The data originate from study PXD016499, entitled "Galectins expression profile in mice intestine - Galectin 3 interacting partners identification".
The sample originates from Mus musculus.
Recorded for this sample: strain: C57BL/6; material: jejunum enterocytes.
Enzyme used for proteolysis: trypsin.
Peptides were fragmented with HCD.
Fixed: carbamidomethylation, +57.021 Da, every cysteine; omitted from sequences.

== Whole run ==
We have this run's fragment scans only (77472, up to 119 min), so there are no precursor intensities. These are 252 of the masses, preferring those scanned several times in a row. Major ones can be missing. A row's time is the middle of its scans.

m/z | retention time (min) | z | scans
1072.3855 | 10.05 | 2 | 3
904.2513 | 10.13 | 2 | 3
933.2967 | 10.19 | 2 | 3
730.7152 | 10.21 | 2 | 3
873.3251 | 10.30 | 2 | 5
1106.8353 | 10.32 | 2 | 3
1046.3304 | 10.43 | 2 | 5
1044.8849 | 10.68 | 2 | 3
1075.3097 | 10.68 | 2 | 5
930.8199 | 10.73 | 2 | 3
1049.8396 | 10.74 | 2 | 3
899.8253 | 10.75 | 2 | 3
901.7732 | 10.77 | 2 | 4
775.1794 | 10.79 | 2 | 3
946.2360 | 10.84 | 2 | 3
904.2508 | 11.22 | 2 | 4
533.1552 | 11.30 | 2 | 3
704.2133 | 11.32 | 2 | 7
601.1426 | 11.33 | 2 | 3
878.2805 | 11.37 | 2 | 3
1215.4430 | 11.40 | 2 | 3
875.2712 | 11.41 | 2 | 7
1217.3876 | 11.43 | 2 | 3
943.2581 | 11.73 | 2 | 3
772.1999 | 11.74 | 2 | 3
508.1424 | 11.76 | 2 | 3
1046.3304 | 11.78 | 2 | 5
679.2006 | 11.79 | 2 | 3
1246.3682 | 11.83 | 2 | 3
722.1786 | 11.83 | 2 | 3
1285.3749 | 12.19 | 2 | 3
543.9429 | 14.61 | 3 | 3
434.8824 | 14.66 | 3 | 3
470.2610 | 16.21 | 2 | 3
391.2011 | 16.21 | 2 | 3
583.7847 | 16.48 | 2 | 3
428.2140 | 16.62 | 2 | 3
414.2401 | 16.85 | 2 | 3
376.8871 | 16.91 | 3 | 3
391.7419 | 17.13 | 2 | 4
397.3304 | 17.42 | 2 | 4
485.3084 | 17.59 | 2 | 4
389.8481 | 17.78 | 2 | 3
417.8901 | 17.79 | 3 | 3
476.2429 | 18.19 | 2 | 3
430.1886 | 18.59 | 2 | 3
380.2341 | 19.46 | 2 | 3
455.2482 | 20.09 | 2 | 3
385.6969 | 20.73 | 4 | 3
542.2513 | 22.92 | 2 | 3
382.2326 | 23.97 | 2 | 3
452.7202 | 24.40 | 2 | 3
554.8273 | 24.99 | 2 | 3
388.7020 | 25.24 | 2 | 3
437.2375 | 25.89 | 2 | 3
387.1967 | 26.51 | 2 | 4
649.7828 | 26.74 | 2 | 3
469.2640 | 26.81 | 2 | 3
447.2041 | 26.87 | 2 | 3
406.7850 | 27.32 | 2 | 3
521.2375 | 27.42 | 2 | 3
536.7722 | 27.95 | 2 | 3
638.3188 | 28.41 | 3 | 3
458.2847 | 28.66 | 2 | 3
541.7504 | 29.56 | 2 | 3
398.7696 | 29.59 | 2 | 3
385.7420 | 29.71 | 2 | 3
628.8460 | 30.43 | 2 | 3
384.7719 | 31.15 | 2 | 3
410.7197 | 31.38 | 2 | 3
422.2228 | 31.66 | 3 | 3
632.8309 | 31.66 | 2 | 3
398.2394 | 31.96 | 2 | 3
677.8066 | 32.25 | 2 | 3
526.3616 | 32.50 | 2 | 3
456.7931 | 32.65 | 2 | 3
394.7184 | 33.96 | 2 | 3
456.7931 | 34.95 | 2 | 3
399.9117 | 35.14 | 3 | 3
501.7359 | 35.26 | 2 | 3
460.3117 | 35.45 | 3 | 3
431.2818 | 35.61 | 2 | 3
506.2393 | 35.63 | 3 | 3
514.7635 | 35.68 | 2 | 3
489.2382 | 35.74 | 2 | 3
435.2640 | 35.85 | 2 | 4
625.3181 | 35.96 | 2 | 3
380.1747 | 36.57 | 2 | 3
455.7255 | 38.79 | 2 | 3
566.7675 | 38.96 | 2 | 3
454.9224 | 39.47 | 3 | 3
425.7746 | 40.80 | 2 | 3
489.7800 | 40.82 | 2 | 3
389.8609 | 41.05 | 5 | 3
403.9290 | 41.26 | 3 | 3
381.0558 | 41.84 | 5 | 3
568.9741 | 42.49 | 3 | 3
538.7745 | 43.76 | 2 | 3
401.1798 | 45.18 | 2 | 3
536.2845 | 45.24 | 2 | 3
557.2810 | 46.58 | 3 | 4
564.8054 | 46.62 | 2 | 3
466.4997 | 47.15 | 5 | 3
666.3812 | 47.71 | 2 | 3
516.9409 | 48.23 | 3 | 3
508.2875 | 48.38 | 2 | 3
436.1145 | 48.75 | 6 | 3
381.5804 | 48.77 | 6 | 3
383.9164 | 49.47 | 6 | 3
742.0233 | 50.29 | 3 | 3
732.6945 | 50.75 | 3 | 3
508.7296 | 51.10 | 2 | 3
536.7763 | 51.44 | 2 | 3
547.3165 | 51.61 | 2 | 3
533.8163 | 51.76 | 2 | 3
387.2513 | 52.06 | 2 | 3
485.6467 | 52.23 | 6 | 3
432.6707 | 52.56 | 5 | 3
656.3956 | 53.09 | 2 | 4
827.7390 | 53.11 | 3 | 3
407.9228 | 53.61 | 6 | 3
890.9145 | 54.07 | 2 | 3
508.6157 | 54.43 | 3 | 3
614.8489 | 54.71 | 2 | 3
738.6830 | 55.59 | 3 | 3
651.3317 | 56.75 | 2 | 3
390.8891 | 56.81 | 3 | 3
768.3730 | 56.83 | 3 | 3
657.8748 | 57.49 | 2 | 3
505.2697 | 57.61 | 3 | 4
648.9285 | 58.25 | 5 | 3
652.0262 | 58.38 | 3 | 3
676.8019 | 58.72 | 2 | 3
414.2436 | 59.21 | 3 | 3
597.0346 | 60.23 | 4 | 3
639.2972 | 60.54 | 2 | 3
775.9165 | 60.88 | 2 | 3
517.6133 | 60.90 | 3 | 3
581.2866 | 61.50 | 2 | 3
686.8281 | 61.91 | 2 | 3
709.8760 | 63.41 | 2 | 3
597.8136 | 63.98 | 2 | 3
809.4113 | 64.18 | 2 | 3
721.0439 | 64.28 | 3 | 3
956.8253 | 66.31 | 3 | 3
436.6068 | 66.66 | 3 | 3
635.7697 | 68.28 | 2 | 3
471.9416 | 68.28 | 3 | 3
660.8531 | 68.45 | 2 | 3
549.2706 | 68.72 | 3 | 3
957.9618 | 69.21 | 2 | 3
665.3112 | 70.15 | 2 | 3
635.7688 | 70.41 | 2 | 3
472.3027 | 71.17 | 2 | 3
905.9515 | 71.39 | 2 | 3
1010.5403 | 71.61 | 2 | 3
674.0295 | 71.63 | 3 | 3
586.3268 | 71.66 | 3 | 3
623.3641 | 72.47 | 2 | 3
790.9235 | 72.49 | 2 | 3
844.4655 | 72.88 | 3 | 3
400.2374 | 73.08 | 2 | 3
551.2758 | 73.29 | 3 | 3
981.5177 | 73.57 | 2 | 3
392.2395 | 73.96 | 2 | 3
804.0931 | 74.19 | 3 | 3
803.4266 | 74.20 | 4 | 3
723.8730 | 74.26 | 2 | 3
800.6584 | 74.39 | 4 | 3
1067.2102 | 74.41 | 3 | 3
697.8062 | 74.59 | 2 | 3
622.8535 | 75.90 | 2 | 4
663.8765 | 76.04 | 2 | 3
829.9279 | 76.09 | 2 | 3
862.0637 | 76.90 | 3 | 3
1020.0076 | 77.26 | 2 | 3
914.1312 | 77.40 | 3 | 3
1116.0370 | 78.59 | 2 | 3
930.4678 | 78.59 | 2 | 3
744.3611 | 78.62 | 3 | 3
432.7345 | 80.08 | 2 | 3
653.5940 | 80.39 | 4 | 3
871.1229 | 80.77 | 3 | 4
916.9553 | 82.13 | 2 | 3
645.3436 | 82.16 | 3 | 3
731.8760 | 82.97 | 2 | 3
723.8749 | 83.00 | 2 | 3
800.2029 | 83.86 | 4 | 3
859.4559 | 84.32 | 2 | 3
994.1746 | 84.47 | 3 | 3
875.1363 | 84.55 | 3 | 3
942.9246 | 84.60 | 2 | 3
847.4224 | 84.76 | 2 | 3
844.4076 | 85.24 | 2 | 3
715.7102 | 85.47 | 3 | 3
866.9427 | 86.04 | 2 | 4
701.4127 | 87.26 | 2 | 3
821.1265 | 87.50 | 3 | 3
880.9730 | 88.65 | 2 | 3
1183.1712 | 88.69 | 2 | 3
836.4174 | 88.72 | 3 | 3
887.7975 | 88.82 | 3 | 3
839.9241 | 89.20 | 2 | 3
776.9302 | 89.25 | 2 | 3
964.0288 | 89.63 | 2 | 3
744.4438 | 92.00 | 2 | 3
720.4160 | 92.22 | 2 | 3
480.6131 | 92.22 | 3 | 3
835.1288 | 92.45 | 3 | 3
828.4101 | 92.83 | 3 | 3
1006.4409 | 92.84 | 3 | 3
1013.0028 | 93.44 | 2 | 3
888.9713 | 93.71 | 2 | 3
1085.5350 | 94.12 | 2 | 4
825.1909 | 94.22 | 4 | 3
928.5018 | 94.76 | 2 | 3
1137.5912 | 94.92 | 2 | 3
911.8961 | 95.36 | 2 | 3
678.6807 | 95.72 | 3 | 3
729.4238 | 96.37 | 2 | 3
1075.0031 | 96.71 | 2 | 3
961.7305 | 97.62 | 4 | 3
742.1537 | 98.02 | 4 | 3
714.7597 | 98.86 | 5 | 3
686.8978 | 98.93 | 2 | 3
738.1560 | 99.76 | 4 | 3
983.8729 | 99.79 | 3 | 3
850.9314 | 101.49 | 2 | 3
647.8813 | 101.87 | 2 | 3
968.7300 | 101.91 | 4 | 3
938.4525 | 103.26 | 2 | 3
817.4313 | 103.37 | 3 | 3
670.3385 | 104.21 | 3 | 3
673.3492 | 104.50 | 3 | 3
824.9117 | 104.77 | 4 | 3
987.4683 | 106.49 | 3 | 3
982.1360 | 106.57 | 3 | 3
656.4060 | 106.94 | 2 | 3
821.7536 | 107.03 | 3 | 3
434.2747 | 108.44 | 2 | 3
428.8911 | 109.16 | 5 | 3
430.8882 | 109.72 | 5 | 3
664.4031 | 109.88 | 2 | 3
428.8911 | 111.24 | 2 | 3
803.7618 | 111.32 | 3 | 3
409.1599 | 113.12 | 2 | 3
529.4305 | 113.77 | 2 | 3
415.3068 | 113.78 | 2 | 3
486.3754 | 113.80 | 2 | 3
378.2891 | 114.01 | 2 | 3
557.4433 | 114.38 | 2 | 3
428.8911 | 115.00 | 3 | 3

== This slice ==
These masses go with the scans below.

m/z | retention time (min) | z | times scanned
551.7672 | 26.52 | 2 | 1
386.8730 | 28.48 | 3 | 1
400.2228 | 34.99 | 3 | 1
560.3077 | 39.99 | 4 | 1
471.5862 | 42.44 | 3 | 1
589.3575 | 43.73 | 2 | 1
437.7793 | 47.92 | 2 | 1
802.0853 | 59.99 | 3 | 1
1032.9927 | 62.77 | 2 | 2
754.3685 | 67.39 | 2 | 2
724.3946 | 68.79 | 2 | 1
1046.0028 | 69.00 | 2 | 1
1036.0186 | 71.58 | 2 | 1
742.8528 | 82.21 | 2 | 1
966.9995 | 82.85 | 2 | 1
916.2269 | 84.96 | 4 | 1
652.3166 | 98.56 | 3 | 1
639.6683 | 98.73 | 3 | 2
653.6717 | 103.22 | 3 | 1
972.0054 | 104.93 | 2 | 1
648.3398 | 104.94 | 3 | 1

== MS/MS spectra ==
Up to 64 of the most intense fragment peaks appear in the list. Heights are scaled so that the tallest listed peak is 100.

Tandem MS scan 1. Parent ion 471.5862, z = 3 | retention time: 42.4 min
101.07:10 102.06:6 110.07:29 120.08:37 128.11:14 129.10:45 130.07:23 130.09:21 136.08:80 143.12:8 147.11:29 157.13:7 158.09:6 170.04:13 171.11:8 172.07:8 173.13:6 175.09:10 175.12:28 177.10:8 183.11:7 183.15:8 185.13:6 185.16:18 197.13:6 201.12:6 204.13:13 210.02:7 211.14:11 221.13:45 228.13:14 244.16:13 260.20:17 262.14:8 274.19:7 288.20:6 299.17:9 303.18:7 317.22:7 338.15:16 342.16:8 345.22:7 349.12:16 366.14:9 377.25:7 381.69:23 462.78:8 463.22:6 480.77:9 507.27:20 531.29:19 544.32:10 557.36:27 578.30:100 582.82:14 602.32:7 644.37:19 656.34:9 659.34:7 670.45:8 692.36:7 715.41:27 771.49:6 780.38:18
Peak identities:
147.11	y1 +K
204.13	y2 +G
317.22	y3 +L
480.77	y8²⁺
582.82	y10²⁺ +GF
129.10	y1-H2O
130.09	y1-NH3
221.13	a2
342.16	int. GFH
507.27	int. HLQQ
101.07	Q immonium
110.07	H immonium
120.08	F immonium
Top candidate: TFGFHLQQHLGK - secure, 99%
Probable second peptide in the scan: GAVAIADAVR (2+, m/z 471.77): y1 175.12, b3 228.13, y2 274.19, b4 299.17, y3 345.22, y5 531.29, y6 644.37, y7 715.41

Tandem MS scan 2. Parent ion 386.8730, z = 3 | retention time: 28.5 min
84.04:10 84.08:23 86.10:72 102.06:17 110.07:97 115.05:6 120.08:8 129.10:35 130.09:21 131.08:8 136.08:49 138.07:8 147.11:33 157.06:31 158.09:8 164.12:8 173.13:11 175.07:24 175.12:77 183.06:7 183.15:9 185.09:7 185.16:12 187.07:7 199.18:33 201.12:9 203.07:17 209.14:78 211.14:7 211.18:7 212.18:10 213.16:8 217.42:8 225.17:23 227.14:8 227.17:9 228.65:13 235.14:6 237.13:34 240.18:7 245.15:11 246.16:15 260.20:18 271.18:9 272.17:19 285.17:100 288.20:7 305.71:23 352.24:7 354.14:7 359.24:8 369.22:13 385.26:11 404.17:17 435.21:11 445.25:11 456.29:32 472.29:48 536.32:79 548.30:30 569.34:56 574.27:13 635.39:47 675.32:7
Peak identities:
175.12	y1 +R
246.16	y2 +A
359.24	y3 +L
456.29	y4 +P
228.65	y4²⁺
404.17	b3 +RSC
574.27	b5 +LG
158.09	y1-NH3
369.22	y7-H2O²⁺
84.04	E-H2O immonium
86.10	L/I immonium
102.06	E immonium
Top candidate: RSCLGEPLAR - secure, 99%

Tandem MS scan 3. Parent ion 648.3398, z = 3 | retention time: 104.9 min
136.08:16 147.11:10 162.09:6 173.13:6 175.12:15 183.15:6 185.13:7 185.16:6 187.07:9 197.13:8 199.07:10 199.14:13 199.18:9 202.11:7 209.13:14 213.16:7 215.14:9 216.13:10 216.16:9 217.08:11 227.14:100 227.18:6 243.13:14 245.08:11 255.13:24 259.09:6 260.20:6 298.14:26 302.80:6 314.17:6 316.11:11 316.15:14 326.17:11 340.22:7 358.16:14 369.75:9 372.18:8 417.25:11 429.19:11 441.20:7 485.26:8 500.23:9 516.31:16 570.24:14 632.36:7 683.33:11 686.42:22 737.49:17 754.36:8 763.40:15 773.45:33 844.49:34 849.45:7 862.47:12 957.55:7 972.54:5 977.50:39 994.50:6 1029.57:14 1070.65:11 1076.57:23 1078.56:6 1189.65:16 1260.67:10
Peak identities:
147.11	y1 +K
260.20	y2 +L
632.36	y5 +EDK
763.40	y6 +M
862.47	y7 +V
977.50	y8 +D
1076.57	y9 +V
1189.65	y10 +L
255.13	b2 +(+26.02)-DL
326.17	b3 +A
441.20	b4 +D
570.24	b5 +E
683.33	b6 +L
754.36	b7 +A
227.14	a2
314.17	int. ELA
316.11	int. ADE
358.16	int. DEL
Top candidate: (+26.02)-DLADELALVDVMEDKLK - probable, 90%

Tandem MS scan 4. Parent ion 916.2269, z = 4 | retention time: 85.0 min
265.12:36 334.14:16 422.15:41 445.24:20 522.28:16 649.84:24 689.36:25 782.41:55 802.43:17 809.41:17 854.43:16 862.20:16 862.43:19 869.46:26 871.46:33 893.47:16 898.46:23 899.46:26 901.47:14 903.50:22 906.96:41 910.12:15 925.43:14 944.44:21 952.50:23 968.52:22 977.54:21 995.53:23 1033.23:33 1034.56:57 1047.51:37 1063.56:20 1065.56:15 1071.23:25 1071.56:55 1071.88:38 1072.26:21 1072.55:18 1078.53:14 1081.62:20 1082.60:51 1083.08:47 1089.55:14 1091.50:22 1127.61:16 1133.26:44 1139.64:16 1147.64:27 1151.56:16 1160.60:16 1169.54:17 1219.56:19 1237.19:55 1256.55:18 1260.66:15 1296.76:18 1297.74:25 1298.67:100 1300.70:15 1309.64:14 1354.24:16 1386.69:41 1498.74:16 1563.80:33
Peak identities:
903.50	y16²⁺
1237.19	y22²⁺
1354.24	y24²⁺ +PH
1071.23	y28³⁺
1133.26	y29³⁺ +W
265.12	b2 +TY
1498.74	b12
968.52	y17-NH3²⁺
1071.56	y28³⁺+i
Top candidate: TYWDLEFPHPVLPNFDFIGGLHCRPAKPLPK - uncertain, 60%

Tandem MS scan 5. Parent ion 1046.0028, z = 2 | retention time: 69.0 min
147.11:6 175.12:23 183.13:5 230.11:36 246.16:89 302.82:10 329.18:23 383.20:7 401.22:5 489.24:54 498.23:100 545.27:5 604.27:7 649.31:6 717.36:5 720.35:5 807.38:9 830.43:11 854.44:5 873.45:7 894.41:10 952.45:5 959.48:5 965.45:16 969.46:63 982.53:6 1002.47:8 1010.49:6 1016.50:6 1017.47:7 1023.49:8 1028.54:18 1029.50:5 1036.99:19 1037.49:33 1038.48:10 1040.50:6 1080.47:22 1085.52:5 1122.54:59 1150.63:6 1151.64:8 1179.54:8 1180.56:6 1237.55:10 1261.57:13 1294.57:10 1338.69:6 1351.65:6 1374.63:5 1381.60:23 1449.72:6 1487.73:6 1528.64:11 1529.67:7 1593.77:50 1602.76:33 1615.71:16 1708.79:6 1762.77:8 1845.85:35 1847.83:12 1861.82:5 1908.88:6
Peak identities:
175.12	y1 +R
246.16	y2 +A
489.24	y4 +QD
604.27	y5 +D
717.36	y6 +I
830.43	y7 +L
959.48	y8 +E
1122.54	y9 +Y
1237.55	y10 +D
1449.72	y12 +VI
1593.77	y14 +GS
1708.79	y15 +D
1908.88	y17 +AE
183.13	b1 +(+26.02)-R
383.20	b3 +AE
498.23	b4 +D
854.44	b8
969.46	b9 +D
1261.57	b11 +YE
1374.63	b12 +L
1487.73	b13 +I
1602.76	b14 +D
1845.85	b16 +QD
952.45	b9-NH3
1036.99	parent-H2O²⁺
1037.49	parent-NH3²⁺
Top candidate: (+26.02)-RAEDGSVIDYELIDQDAR - probable, 90%

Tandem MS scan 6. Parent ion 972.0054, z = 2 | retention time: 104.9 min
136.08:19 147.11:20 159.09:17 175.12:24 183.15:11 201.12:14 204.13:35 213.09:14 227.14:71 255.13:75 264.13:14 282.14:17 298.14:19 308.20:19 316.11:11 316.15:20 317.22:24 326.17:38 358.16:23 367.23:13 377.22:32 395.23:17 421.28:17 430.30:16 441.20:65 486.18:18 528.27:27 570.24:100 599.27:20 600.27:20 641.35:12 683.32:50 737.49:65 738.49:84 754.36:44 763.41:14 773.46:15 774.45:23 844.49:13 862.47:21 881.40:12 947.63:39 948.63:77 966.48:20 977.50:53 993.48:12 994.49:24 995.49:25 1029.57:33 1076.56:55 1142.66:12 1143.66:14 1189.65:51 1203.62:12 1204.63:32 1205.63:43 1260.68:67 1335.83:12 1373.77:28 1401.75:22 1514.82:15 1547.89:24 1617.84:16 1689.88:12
Same neutral mass as scan 3, at another charge and at about the same time. The peaks in common include that scan's b6, b7, y1, y6, y7, y8, y9 and y10.
Peak identities:
147.11	y1 +K
763.41	y6
862.47	y7 +V
977.50	y8 +D
1076.56	y9 +V
1189.65	y10 +L
1260.68	y11 +A
1373.77	y12 +L
1617.84	y14 +DE
255.13	b2 +(+26.02)-DL
326.17	b3 +A
441.20	b4 +D
570.24	b5 +E
683.32	b6 +L
754.36	b7 +A
227.14	a2
316.11	int. ADE
358.16	int. DEL
Top candidate: (+26.02)-DLADELALVDVMEDKLK - probable, 90%

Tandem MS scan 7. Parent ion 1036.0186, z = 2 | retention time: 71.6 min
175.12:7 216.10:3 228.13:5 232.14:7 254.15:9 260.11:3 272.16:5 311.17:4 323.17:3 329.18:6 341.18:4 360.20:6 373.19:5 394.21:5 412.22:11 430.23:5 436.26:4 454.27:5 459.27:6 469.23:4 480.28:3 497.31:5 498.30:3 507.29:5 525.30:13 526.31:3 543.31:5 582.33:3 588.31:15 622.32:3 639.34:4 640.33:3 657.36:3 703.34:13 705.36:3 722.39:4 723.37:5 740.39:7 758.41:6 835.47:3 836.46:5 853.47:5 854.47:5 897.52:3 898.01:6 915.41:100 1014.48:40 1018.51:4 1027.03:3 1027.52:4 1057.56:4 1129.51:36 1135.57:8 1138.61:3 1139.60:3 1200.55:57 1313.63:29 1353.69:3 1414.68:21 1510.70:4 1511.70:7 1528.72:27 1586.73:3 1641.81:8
Peak identities:
175.12	y1 +R
232.14	y2 +G
360.20	y3 +Q
459.27	y4 +V
588.31	y5 +E
703.34	y6 +D
915.41	y8 +PD
1014.48	y9 +V
1129.51	y10 +D
1200.55	y11 +A
1313.63	y12 +L
1414.68	y13 +T
1528.72	y14 +N
1641.81	y15 +L
272.16	b3 +ASL
329.18	b4 +G
430.23	b5 +T
543.31	b6 +L
657.36	b7 +N
758.41	b8 +T
1057.56	b11 +LAD
1510.70	y14-H2O
1511.70	y14-NH3
254.15	b3-H2O
311.17	b4-H2O
412.22	b5-H2O
525.30	b6-H2O
639.34	b7-H2O
640.33	b7-NH3
740.39	b8-H2O
853.47	b9-H2O
1138.61	b12-H2O
1139.60	b12-NH3
216.10	int. NT
228.13	int. LN
854.47	b9-H2O+i
Top candidate: ASLGTLNTLADVPDDEVQGR - secure, 99%

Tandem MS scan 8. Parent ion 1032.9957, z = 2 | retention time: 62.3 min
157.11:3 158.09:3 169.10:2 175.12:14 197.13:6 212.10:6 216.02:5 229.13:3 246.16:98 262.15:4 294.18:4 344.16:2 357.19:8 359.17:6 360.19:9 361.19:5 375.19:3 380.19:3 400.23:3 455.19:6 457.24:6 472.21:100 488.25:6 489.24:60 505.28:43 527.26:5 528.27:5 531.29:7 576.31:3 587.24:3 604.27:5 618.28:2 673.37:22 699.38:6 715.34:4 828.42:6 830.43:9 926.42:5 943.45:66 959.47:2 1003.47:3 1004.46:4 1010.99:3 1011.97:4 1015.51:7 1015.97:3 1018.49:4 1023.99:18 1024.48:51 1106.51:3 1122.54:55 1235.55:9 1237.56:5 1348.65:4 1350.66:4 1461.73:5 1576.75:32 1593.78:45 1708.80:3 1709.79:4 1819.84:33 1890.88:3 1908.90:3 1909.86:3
Against scan 5, this peptide measures about 26.01 Da lighter. Recurring here: scan 5's y5, y7, y8, y9, y10, y14, y15 and y17. Moved by the same mass: that scan's b3 to 357.19, b4 to 472.21, b8 to 828.42, b9 to 943.45, b11 to 1235.55.
Peak identities:
175.12	y1 +R
246.16	y2 +A
361.19	y3 +D
489.24	y4 +Q
604.27	y5 +D
830.43	y7 +LI
959.47	y8 +E
1122.54	y9 +Y
1237.56	y10 +D
1350.66	y11 +I
1593.78	y14 +GSV
1708.80	y15 +D
1908.90	y17 +AE
357.19	b3 +RAE
472.21	b4 +D
715.34	b7 +GSV
828.42	b8 +I
943.45	b9 +D
1106.51	b10 +Y
1235.55	b11 +E
618.28	b11²⁺
1348.65	b12 +L
1461.73	b13 +I
1576.75	b14 +D
1819.84	b16 +QD
1890.88	b17 +A
157.11	y1-H2O
158.09	y1-NH3
229.13	y2-NH3
344.16	y3-NH3
587.24	y5-NH3
455.19	b4-NH3
926.42	b9-NH3
1023.99	parent-H2O²⁺
1024.48	parent-NH3²⁺
1709.79	y15+i
Top candidate: RAEDGSVIDYELIDQDAR - secure, 99%

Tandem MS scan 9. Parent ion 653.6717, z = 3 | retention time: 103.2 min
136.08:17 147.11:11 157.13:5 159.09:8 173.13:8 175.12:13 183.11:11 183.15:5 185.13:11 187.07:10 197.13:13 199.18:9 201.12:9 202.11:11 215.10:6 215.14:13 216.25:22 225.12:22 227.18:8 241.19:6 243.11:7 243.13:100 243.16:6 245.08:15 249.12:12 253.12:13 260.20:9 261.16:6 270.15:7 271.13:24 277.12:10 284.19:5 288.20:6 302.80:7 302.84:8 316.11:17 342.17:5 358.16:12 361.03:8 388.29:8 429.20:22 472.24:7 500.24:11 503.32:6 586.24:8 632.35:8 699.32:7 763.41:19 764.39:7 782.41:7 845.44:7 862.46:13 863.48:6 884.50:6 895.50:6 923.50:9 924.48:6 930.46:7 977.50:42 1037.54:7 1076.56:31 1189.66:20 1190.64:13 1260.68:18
Compared with scan 3, this peptide measures about 16.00 Da heavier. The peaks in common include that scan's y1, y2, y5, y6, y7, y8, y9 and y10. Moved by the same mass: scan 3's b2 to 271.13, b3 to 342.17, b5 to 586.24, b6 to 699.32.
Peak identities:
147.11	y1 +K
260.20	y2 +L
388.29	y3 +K
503.32	y4 +D
632.35	y5 +E
763.41	y6 +M
862.46	y7 +V
977.50	y8 +D
1076.56	y9 +V
1189.66	y10 +L
1260.68	y11 +A
271.13	b2 +(+42.01)-DL
342.17	b3 +A
586.24	b5 +DE
699.32	b6 +L
243.16	y4-H2O²⁺
845.44	y7-NH3
253.12	b2-H2O
243.13	a2
157.13	int. LA-CO
185.13	int. LA
187.07	int. AD
215.10	int. VD
245.08	int. DE
316.11	int. ADE
358.16	int. DEL
429.20	int. LADE
Top candidate: (+42.01)-DLADELALVDVMEDKLK - probable, 85%

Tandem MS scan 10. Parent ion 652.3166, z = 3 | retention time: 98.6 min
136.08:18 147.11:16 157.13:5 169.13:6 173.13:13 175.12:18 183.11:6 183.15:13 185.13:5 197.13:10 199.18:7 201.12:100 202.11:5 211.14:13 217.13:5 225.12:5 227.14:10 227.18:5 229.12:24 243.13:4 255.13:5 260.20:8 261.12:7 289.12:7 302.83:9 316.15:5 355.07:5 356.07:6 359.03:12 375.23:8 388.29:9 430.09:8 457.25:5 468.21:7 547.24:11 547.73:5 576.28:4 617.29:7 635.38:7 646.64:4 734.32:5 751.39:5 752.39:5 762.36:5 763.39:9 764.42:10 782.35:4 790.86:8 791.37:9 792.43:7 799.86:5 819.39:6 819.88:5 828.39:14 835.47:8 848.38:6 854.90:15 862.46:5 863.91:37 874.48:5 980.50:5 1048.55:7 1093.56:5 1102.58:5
Peak identities:
147.11	y1 +K
260.20	y2 +L
388.29	y3 +K
763.39	y6 +MED
862.46	y7 +V
828.39	y14²⁺
863.91	y15²⁺ +A
229.12	b2 +DL
848.38	b15²⁺
762.36	y13-NH3²⁺
819.39	y14-H2O²⁺
819.88	y14-NH3²⁺
854.90	y15-H2O²⁺
201.12	a2
646.64	parent-NH3³⁺
157.13	int. LA-CO
185.13	int. LA
225.12	int. EL-H2O
243.13	int. EL
Top candidate: DLADELALVDVMEDKLK with a calcium ion in place of two protons (+37.947 Da) (unlocalised) - uncertain, 40%

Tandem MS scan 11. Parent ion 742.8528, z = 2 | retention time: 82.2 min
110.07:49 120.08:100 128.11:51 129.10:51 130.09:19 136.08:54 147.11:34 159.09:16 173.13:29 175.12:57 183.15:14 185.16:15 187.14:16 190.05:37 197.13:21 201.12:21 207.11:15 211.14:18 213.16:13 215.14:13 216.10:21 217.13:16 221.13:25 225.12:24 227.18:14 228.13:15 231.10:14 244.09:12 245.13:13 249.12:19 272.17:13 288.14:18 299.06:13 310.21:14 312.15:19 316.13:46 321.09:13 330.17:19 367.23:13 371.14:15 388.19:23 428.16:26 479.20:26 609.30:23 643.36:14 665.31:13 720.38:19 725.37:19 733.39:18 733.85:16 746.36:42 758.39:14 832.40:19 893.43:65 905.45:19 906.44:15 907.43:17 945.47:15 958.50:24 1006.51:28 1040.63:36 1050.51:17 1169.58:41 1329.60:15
Peak identities:
175.12	y1 +R
609.30	y5
746.36	y6 +H
893.43	y7 +F
1006.51	y8 +I
1169.58	y9 +Y
1329.60	y10 +C
665.31	y10²⁺
316.13	b2 +(+42.01)-IC
479.20	b3 +Y
128.11	a1
288.14	a2
733.85	parent-H2O²⁺
221.13	int. TF-CO
231.10	int. ET
249.12	int. TF
110.07	H immonium
120.08	F immonium
136.08	Y immonium
Top candidate: (+42.01)-ICYIFHETFGR - favoured, 75%

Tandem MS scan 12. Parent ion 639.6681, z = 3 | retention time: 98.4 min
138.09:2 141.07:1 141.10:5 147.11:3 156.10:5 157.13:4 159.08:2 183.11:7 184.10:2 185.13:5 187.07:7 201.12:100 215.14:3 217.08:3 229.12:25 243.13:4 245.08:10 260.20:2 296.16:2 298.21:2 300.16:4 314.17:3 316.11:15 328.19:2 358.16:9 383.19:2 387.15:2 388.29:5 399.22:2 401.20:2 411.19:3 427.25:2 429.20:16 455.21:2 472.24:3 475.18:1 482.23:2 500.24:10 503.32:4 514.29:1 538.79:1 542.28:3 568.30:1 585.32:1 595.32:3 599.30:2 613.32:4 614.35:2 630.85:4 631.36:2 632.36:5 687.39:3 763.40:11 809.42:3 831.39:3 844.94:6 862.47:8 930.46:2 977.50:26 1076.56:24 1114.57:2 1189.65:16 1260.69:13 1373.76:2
Relative to scan 6, the neutral mass is about 26.01 Da lighter. Shared peaks include that scan's y1, y6, y7, y8, y9, y10, y11 and y12. Shifted by that mass: that scan's b2 to 229.12, b3 to 300.16.
Peak identities:
147.11	y1 +K
260.20	y2 +L
388.29	y3 +K
503.32	y4 +D
632.36	y5 +E
763.40	y6 +M
862.47	y7 +V
977.50	y8 +D
1076.56	y9 +V
538.79	y9²⁺
1189.65	y10 +L
1260.69	y11 +A
630.85	y11²⁺
1373.76	y12 +L
687.39	y12²⁺
809.42	y14²⁺ +DE
844.94	y15²⁺ +A
229.12	b2 +DL
300.16	b3 +A
614.35	y5-H2O
201.12	a2
157.13	int. LA-CO
159.08	int. AD-CO
185.13	int. LA
187.07	int. AD
215.14	int. EL-CO
217.08	int. DE-CO
243.13	int. EL
245.08	int. DE
296.16	int. ELA-H2O
298.21	int. LAL
314.17	int. ELA
316.11	int. ADE
328.19	int. LVD
358.16	int. DEL
399.22	int. ALVD
427.25	int. ELAL
429.20	int. LADE
475.18	int. DVME
Top candidate: DLADELALVDVMEDKLK - secure, 99%

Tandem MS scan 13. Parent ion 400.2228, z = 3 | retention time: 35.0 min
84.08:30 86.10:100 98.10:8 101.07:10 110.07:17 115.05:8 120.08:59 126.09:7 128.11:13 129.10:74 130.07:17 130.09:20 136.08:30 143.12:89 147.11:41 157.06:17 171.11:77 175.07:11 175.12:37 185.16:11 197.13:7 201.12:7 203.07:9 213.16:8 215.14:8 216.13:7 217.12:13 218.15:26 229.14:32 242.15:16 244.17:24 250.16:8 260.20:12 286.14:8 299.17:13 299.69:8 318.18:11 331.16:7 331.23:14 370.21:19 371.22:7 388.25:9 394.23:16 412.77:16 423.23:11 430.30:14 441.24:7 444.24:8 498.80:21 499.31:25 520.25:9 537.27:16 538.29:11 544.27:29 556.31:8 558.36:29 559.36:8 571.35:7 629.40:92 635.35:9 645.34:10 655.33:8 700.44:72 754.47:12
Peak identities:
175.12	y1 +R
499.31	y4 +PAR
250.16	y4²⁺
299.69	y5²⁺ +V
412.77	y7²⁺ +LI
498.80	y9²⁺ +GD
556.31	y10²⁺ +D
203.07	b2 +SD
175.07	a2
86.10	L/I immonium
Top candidate: SDGDLIVPARR - secure, 99%
Probable second peptide in the scan: LSKDPNIVIAK (3+, m/z 399.91): y1 147.11, b2 201.12, y2 218.15, y3 331.23, y4 430.30, b4 444.24, b6 655.33, y7 754.47

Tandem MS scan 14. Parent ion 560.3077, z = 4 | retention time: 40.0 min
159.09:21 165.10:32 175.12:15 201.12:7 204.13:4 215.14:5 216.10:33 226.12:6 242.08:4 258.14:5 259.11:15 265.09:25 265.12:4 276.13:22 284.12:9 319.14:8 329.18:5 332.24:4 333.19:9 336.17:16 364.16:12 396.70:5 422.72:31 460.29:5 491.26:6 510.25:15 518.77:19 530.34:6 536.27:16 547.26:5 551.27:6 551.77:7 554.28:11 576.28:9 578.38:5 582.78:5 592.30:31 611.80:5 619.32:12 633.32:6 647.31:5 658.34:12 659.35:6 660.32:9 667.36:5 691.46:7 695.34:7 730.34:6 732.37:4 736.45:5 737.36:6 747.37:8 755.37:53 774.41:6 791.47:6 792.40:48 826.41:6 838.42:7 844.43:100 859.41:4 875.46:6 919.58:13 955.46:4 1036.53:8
Peak identities:
175.12	y1 +R
554.28	y5
667.36	y6 +L
838.42	y8 +GN
1036.53	y10 +PT
518.77	y10²⁺
576.28	y11²⁺ +D
611.80	y12²⁺ +A
660.32	y13²⁺ +P
578.38	b5
691.46	b6 +I
919.58	b8 +LD
460.29	b8²⁺
510.25	y10-NH3²⁺
Top candidate: KPRPVILDPADPTGNLGHNAR - secure, 99%

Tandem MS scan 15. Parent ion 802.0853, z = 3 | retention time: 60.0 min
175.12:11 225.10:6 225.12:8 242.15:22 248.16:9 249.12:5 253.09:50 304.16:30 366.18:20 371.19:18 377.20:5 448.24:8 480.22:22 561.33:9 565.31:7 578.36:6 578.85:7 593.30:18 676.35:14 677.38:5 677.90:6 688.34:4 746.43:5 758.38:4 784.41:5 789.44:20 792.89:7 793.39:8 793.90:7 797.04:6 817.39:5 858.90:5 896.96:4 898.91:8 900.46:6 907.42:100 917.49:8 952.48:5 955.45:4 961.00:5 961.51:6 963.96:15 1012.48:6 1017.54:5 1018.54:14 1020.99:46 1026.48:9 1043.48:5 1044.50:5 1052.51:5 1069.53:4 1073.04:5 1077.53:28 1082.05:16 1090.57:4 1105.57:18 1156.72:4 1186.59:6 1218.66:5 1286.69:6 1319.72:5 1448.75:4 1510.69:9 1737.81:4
Peak identities:
248.16	y2 +TK
377.20	y3 +E
448.24	y4 +A
561.33	y5 +L
676.35	y6 +D
789.44	y7 +L
917.49	y8 +Q
1018.54	y9 +T
1105.57	y10 +S
1218.66	y11 +L
1319.72	y12 +T
1448.75	y13 +E
896.96	y16²⁺ +SEK
961.00	y17²⁺ +Q
1017.54	y18²⁺ +L
1082.05	y19²⁺ +E
242.15	b2 +IQ
371.19	b3 +E
1186.59	b10
900.46	y8-NH3
952.48	y17-NH3²⁺
1073.04	y19-H2O²⁺
225.12	b2-NH3
961.51	y17²⁺+i
Top candidate: IQELQSEKETLSTQLDLAETK - secure, 99%

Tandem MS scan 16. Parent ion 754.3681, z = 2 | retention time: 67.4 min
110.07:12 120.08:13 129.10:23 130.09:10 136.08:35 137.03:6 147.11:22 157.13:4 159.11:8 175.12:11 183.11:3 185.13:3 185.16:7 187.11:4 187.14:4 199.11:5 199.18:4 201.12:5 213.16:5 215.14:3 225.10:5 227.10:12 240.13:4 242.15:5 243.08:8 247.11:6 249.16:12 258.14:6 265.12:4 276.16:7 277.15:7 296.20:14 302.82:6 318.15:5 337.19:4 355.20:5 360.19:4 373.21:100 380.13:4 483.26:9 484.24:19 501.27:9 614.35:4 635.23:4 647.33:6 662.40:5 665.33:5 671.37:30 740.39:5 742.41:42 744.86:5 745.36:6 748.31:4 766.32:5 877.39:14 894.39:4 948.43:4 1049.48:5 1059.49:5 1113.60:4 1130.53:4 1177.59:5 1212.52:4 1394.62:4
Peak identities: none
Top candidate: no reliable match

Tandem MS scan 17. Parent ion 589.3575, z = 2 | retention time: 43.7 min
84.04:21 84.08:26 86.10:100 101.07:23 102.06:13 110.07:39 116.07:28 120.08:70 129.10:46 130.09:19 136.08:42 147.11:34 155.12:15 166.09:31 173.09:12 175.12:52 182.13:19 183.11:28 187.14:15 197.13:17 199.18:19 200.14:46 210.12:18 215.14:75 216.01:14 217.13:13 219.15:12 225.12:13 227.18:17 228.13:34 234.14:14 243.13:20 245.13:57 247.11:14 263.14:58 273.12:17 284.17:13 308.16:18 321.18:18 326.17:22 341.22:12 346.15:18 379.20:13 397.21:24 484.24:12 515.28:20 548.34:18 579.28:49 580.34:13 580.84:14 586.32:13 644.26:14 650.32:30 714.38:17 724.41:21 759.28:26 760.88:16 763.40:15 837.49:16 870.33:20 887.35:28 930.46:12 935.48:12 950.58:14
Peak identities:
147.11	y1 +K
284.17	y2 +H
724.41	y6
837.49	y7 +I
950.58	y8 +I
228.13	b2 +QV
341.22	b3 +I
129.10	y1-H2O
130.09	y1-NH3
210.12	b2-H2O
101.07	a1
200.14	a2
580.34	parent-H2O²⁺
580.84	parent-NH3²⁺
84.04	Q-NH3 immonium
84.08	K-NH3 immonium
86.10	L/I immonium
110.07	H immonium
Top candidate: QVIINLVNHK - secure, 99%

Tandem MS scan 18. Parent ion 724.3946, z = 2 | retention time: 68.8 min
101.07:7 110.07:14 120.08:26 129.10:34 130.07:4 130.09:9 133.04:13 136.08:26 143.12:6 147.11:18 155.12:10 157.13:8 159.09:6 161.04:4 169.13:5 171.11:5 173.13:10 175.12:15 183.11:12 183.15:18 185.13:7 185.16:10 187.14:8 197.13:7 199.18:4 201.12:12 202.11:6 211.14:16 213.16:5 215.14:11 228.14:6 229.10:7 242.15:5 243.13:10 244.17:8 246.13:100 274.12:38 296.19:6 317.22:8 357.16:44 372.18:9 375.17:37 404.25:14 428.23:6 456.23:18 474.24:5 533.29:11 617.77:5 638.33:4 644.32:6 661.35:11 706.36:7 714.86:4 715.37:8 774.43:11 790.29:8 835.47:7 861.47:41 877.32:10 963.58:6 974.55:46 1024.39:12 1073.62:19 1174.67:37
Peak identities:
147.11	y1 +K
317.22	y3 +GL
404.25	y4 +S
533.29	y5 +E
661.35	y6 +Q
774.43	y7 +L
861.47	y8 +S
974.55	y9 +L
1073.62	y10 +V
1174.67	y11 +T
274.12	b2 +CL
375.17	b3 +T
474.24	b4 +V
129.10	y1-H2O
130.09	y1-NH3
644.32	y6-NH3
357.16	b3-H2O
456.23	b4-H2O
133.04	a1
246.13	a2
143.12	int. GL-CO
171.11	int. GL
173.13	int. TV-CO
183.11	int. TV-H2O
185.16	int. VL-CO
187.14	int. LT-CO
197.13	int. LT-H2O
201.12	int. TV
213.16	int. VL
215.14	int. LT
242.15	int. LQ
101.07	Q immonium
Top candidate: CLTVLSLQESGLK - secure, 99%

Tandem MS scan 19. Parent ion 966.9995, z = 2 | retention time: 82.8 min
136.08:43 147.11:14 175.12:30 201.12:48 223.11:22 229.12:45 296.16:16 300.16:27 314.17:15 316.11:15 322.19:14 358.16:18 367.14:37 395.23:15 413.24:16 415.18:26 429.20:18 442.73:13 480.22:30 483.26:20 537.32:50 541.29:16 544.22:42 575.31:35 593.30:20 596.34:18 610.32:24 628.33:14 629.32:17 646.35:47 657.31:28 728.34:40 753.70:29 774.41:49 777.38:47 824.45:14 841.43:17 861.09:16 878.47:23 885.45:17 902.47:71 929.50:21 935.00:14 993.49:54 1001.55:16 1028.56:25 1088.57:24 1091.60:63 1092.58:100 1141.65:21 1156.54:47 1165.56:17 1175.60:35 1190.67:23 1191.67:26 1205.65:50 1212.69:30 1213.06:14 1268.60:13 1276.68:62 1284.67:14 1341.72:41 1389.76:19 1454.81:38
Relative to scan 12, this peptide measures about 16.00 Da heavier. The peaks in common include that scan's b2, b3 and y1. Moved by the same mass: that scan's y7 to 878.47, y8 to 993.49, y10 to 1205.65, y11 to 1276.68, y12 to 1389.76.
Peak identities:
147.11	y1 +K
878.47	y7
993.49	y8 +D
1205.65	y10 +LV
1276.68	y11 +A
1389.76	y12 +L
229.12	b2 +DL
300.16	b3 +A
415.18	b4 +D
544.22	b5 +E
657.31	b6 +L
728.34	b7 +A
841.43	b8 +L
929.50	y8-CH4SO
1028.56	y9-CH4SO
1141.65	y10-CH4SO
1212.69	y11-CH4SO
201.12	a2
296.16	int. ELA-H2O
314.17	int. ELA
316.11	int. ADE
358.16	int. DEL
429.20	int. LADE
Top candidate: DLADELALVDVM(+15.99)EDKLK - secure, 99%
Probable second peptide in the scan: DNHLLGTFDLTGIPPAPR (2+, m/z 967.51): y1 175.12, b3 367.14, b4 480.22, y5 537.32, b5 593.30, y13 1341.72, y14 1454.81

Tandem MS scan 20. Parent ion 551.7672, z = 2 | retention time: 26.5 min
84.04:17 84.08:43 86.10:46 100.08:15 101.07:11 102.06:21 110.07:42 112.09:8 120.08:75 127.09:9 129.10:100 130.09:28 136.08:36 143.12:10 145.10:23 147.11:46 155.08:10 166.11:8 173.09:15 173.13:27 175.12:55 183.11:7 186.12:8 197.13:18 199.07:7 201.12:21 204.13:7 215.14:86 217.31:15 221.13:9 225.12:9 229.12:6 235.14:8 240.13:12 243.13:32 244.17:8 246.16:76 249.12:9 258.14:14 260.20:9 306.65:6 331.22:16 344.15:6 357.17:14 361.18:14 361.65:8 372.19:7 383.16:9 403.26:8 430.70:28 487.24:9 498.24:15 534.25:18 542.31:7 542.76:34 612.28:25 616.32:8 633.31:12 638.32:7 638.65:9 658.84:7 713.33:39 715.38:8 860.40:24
Peak identities:
175.12	y1 +R
246.16	y2 +A
361.18	y3 +D
498.24	y4 +H
612.28	y5 +N
306.65	y5²⁺
713.33	y6 +T
357.17	y6²⁺
860.40	y7 +F
430.70	y7²⁺
487.24	y8²⁺ +L
243.13	b2 +EL
225.12	b2-H2O
372.19	b3-H2O
102.06	a1
215.14	a2
542.76	parent-H2O²⁺
221.13	int. FT-CO
249.12	int. FT
84.04	E-H2O immonium
86.10	L/I immonium
110.07	H immonium
112.09	R-NH3 immonium
120.08	F immonium
Top candidate: ELFTNHDAR - secure, 99%

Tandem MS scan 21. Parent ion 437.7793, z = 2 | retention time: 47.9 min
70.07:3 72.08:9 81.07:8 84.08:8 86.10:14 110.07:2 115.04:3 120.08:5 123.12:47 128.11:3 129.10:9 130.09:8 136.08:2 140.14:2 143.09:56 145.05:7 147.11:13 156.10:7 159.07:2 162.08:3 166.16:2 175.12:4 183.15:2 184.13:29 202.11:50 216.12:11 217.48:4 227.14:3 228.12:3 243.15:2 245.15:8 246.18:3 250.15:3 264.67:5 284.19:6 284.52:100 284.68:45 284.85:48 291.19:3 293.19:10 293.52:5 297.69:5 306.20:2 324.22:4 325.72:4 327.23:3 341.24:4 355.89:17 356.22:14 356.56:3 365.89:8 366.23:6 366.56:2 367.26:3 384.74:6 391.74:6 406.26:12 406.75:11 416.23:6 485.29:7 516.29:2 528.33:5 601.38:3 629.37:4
Peak identities: none
Top candidate: unidentified

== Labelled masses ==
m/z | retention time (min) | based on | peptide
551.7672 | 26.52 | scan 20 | ELFTNHDAR
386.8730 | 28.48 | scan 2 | RSCLGEPLAR
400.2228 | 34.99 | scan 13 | SDGDLIVPARR
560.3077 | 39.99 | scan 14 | KPRPVILDPADPTGNLGHNAR
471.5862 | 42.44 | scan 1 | TFGFHLQQHLGK
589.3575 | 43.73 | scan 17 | QVIINLVNHK
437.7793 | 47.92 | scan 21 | unknown
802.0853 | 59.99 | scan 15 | IQELQSEKETLSTQLDLAETK
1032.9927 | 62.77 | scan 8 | RAEDGSVIDYELIDQDAR
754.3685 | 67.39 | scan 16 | unknown
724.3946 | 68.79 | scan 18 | CLTVLSLQESGLK
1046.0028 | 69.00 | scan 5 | (+26.02)-RAEDGSVIDYELIDQDAR
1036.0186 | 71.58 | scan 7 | ASLGTLNTLADVPDDEVQGR
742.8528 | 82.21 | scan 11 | (+42.01)-ICYIFHETFGR (uncertain)
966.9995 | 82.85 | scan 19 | DLADELALVDVM(+15.99)EDKLK
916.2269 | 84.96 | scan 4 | TYWDLEFPHPVLPNFDFIGGLHCRPAKPLPK (uncertain)
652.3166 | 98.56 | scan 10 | DLADELALVDVMEDKLK plus a calcium ion in place of two protons (+37.947 Da), site not determined (only a guess)
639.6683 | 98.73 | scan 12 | DLADELALVDVMEDKLK
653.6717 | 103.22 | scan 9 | (+42.01)-DLADELALVDVMEDKLK
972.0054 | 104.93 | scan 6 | (+26.02)-DLADELALVDVMEDKLK
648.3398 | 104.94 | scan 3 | (+26.02)-DLADELALVDVMEDKLK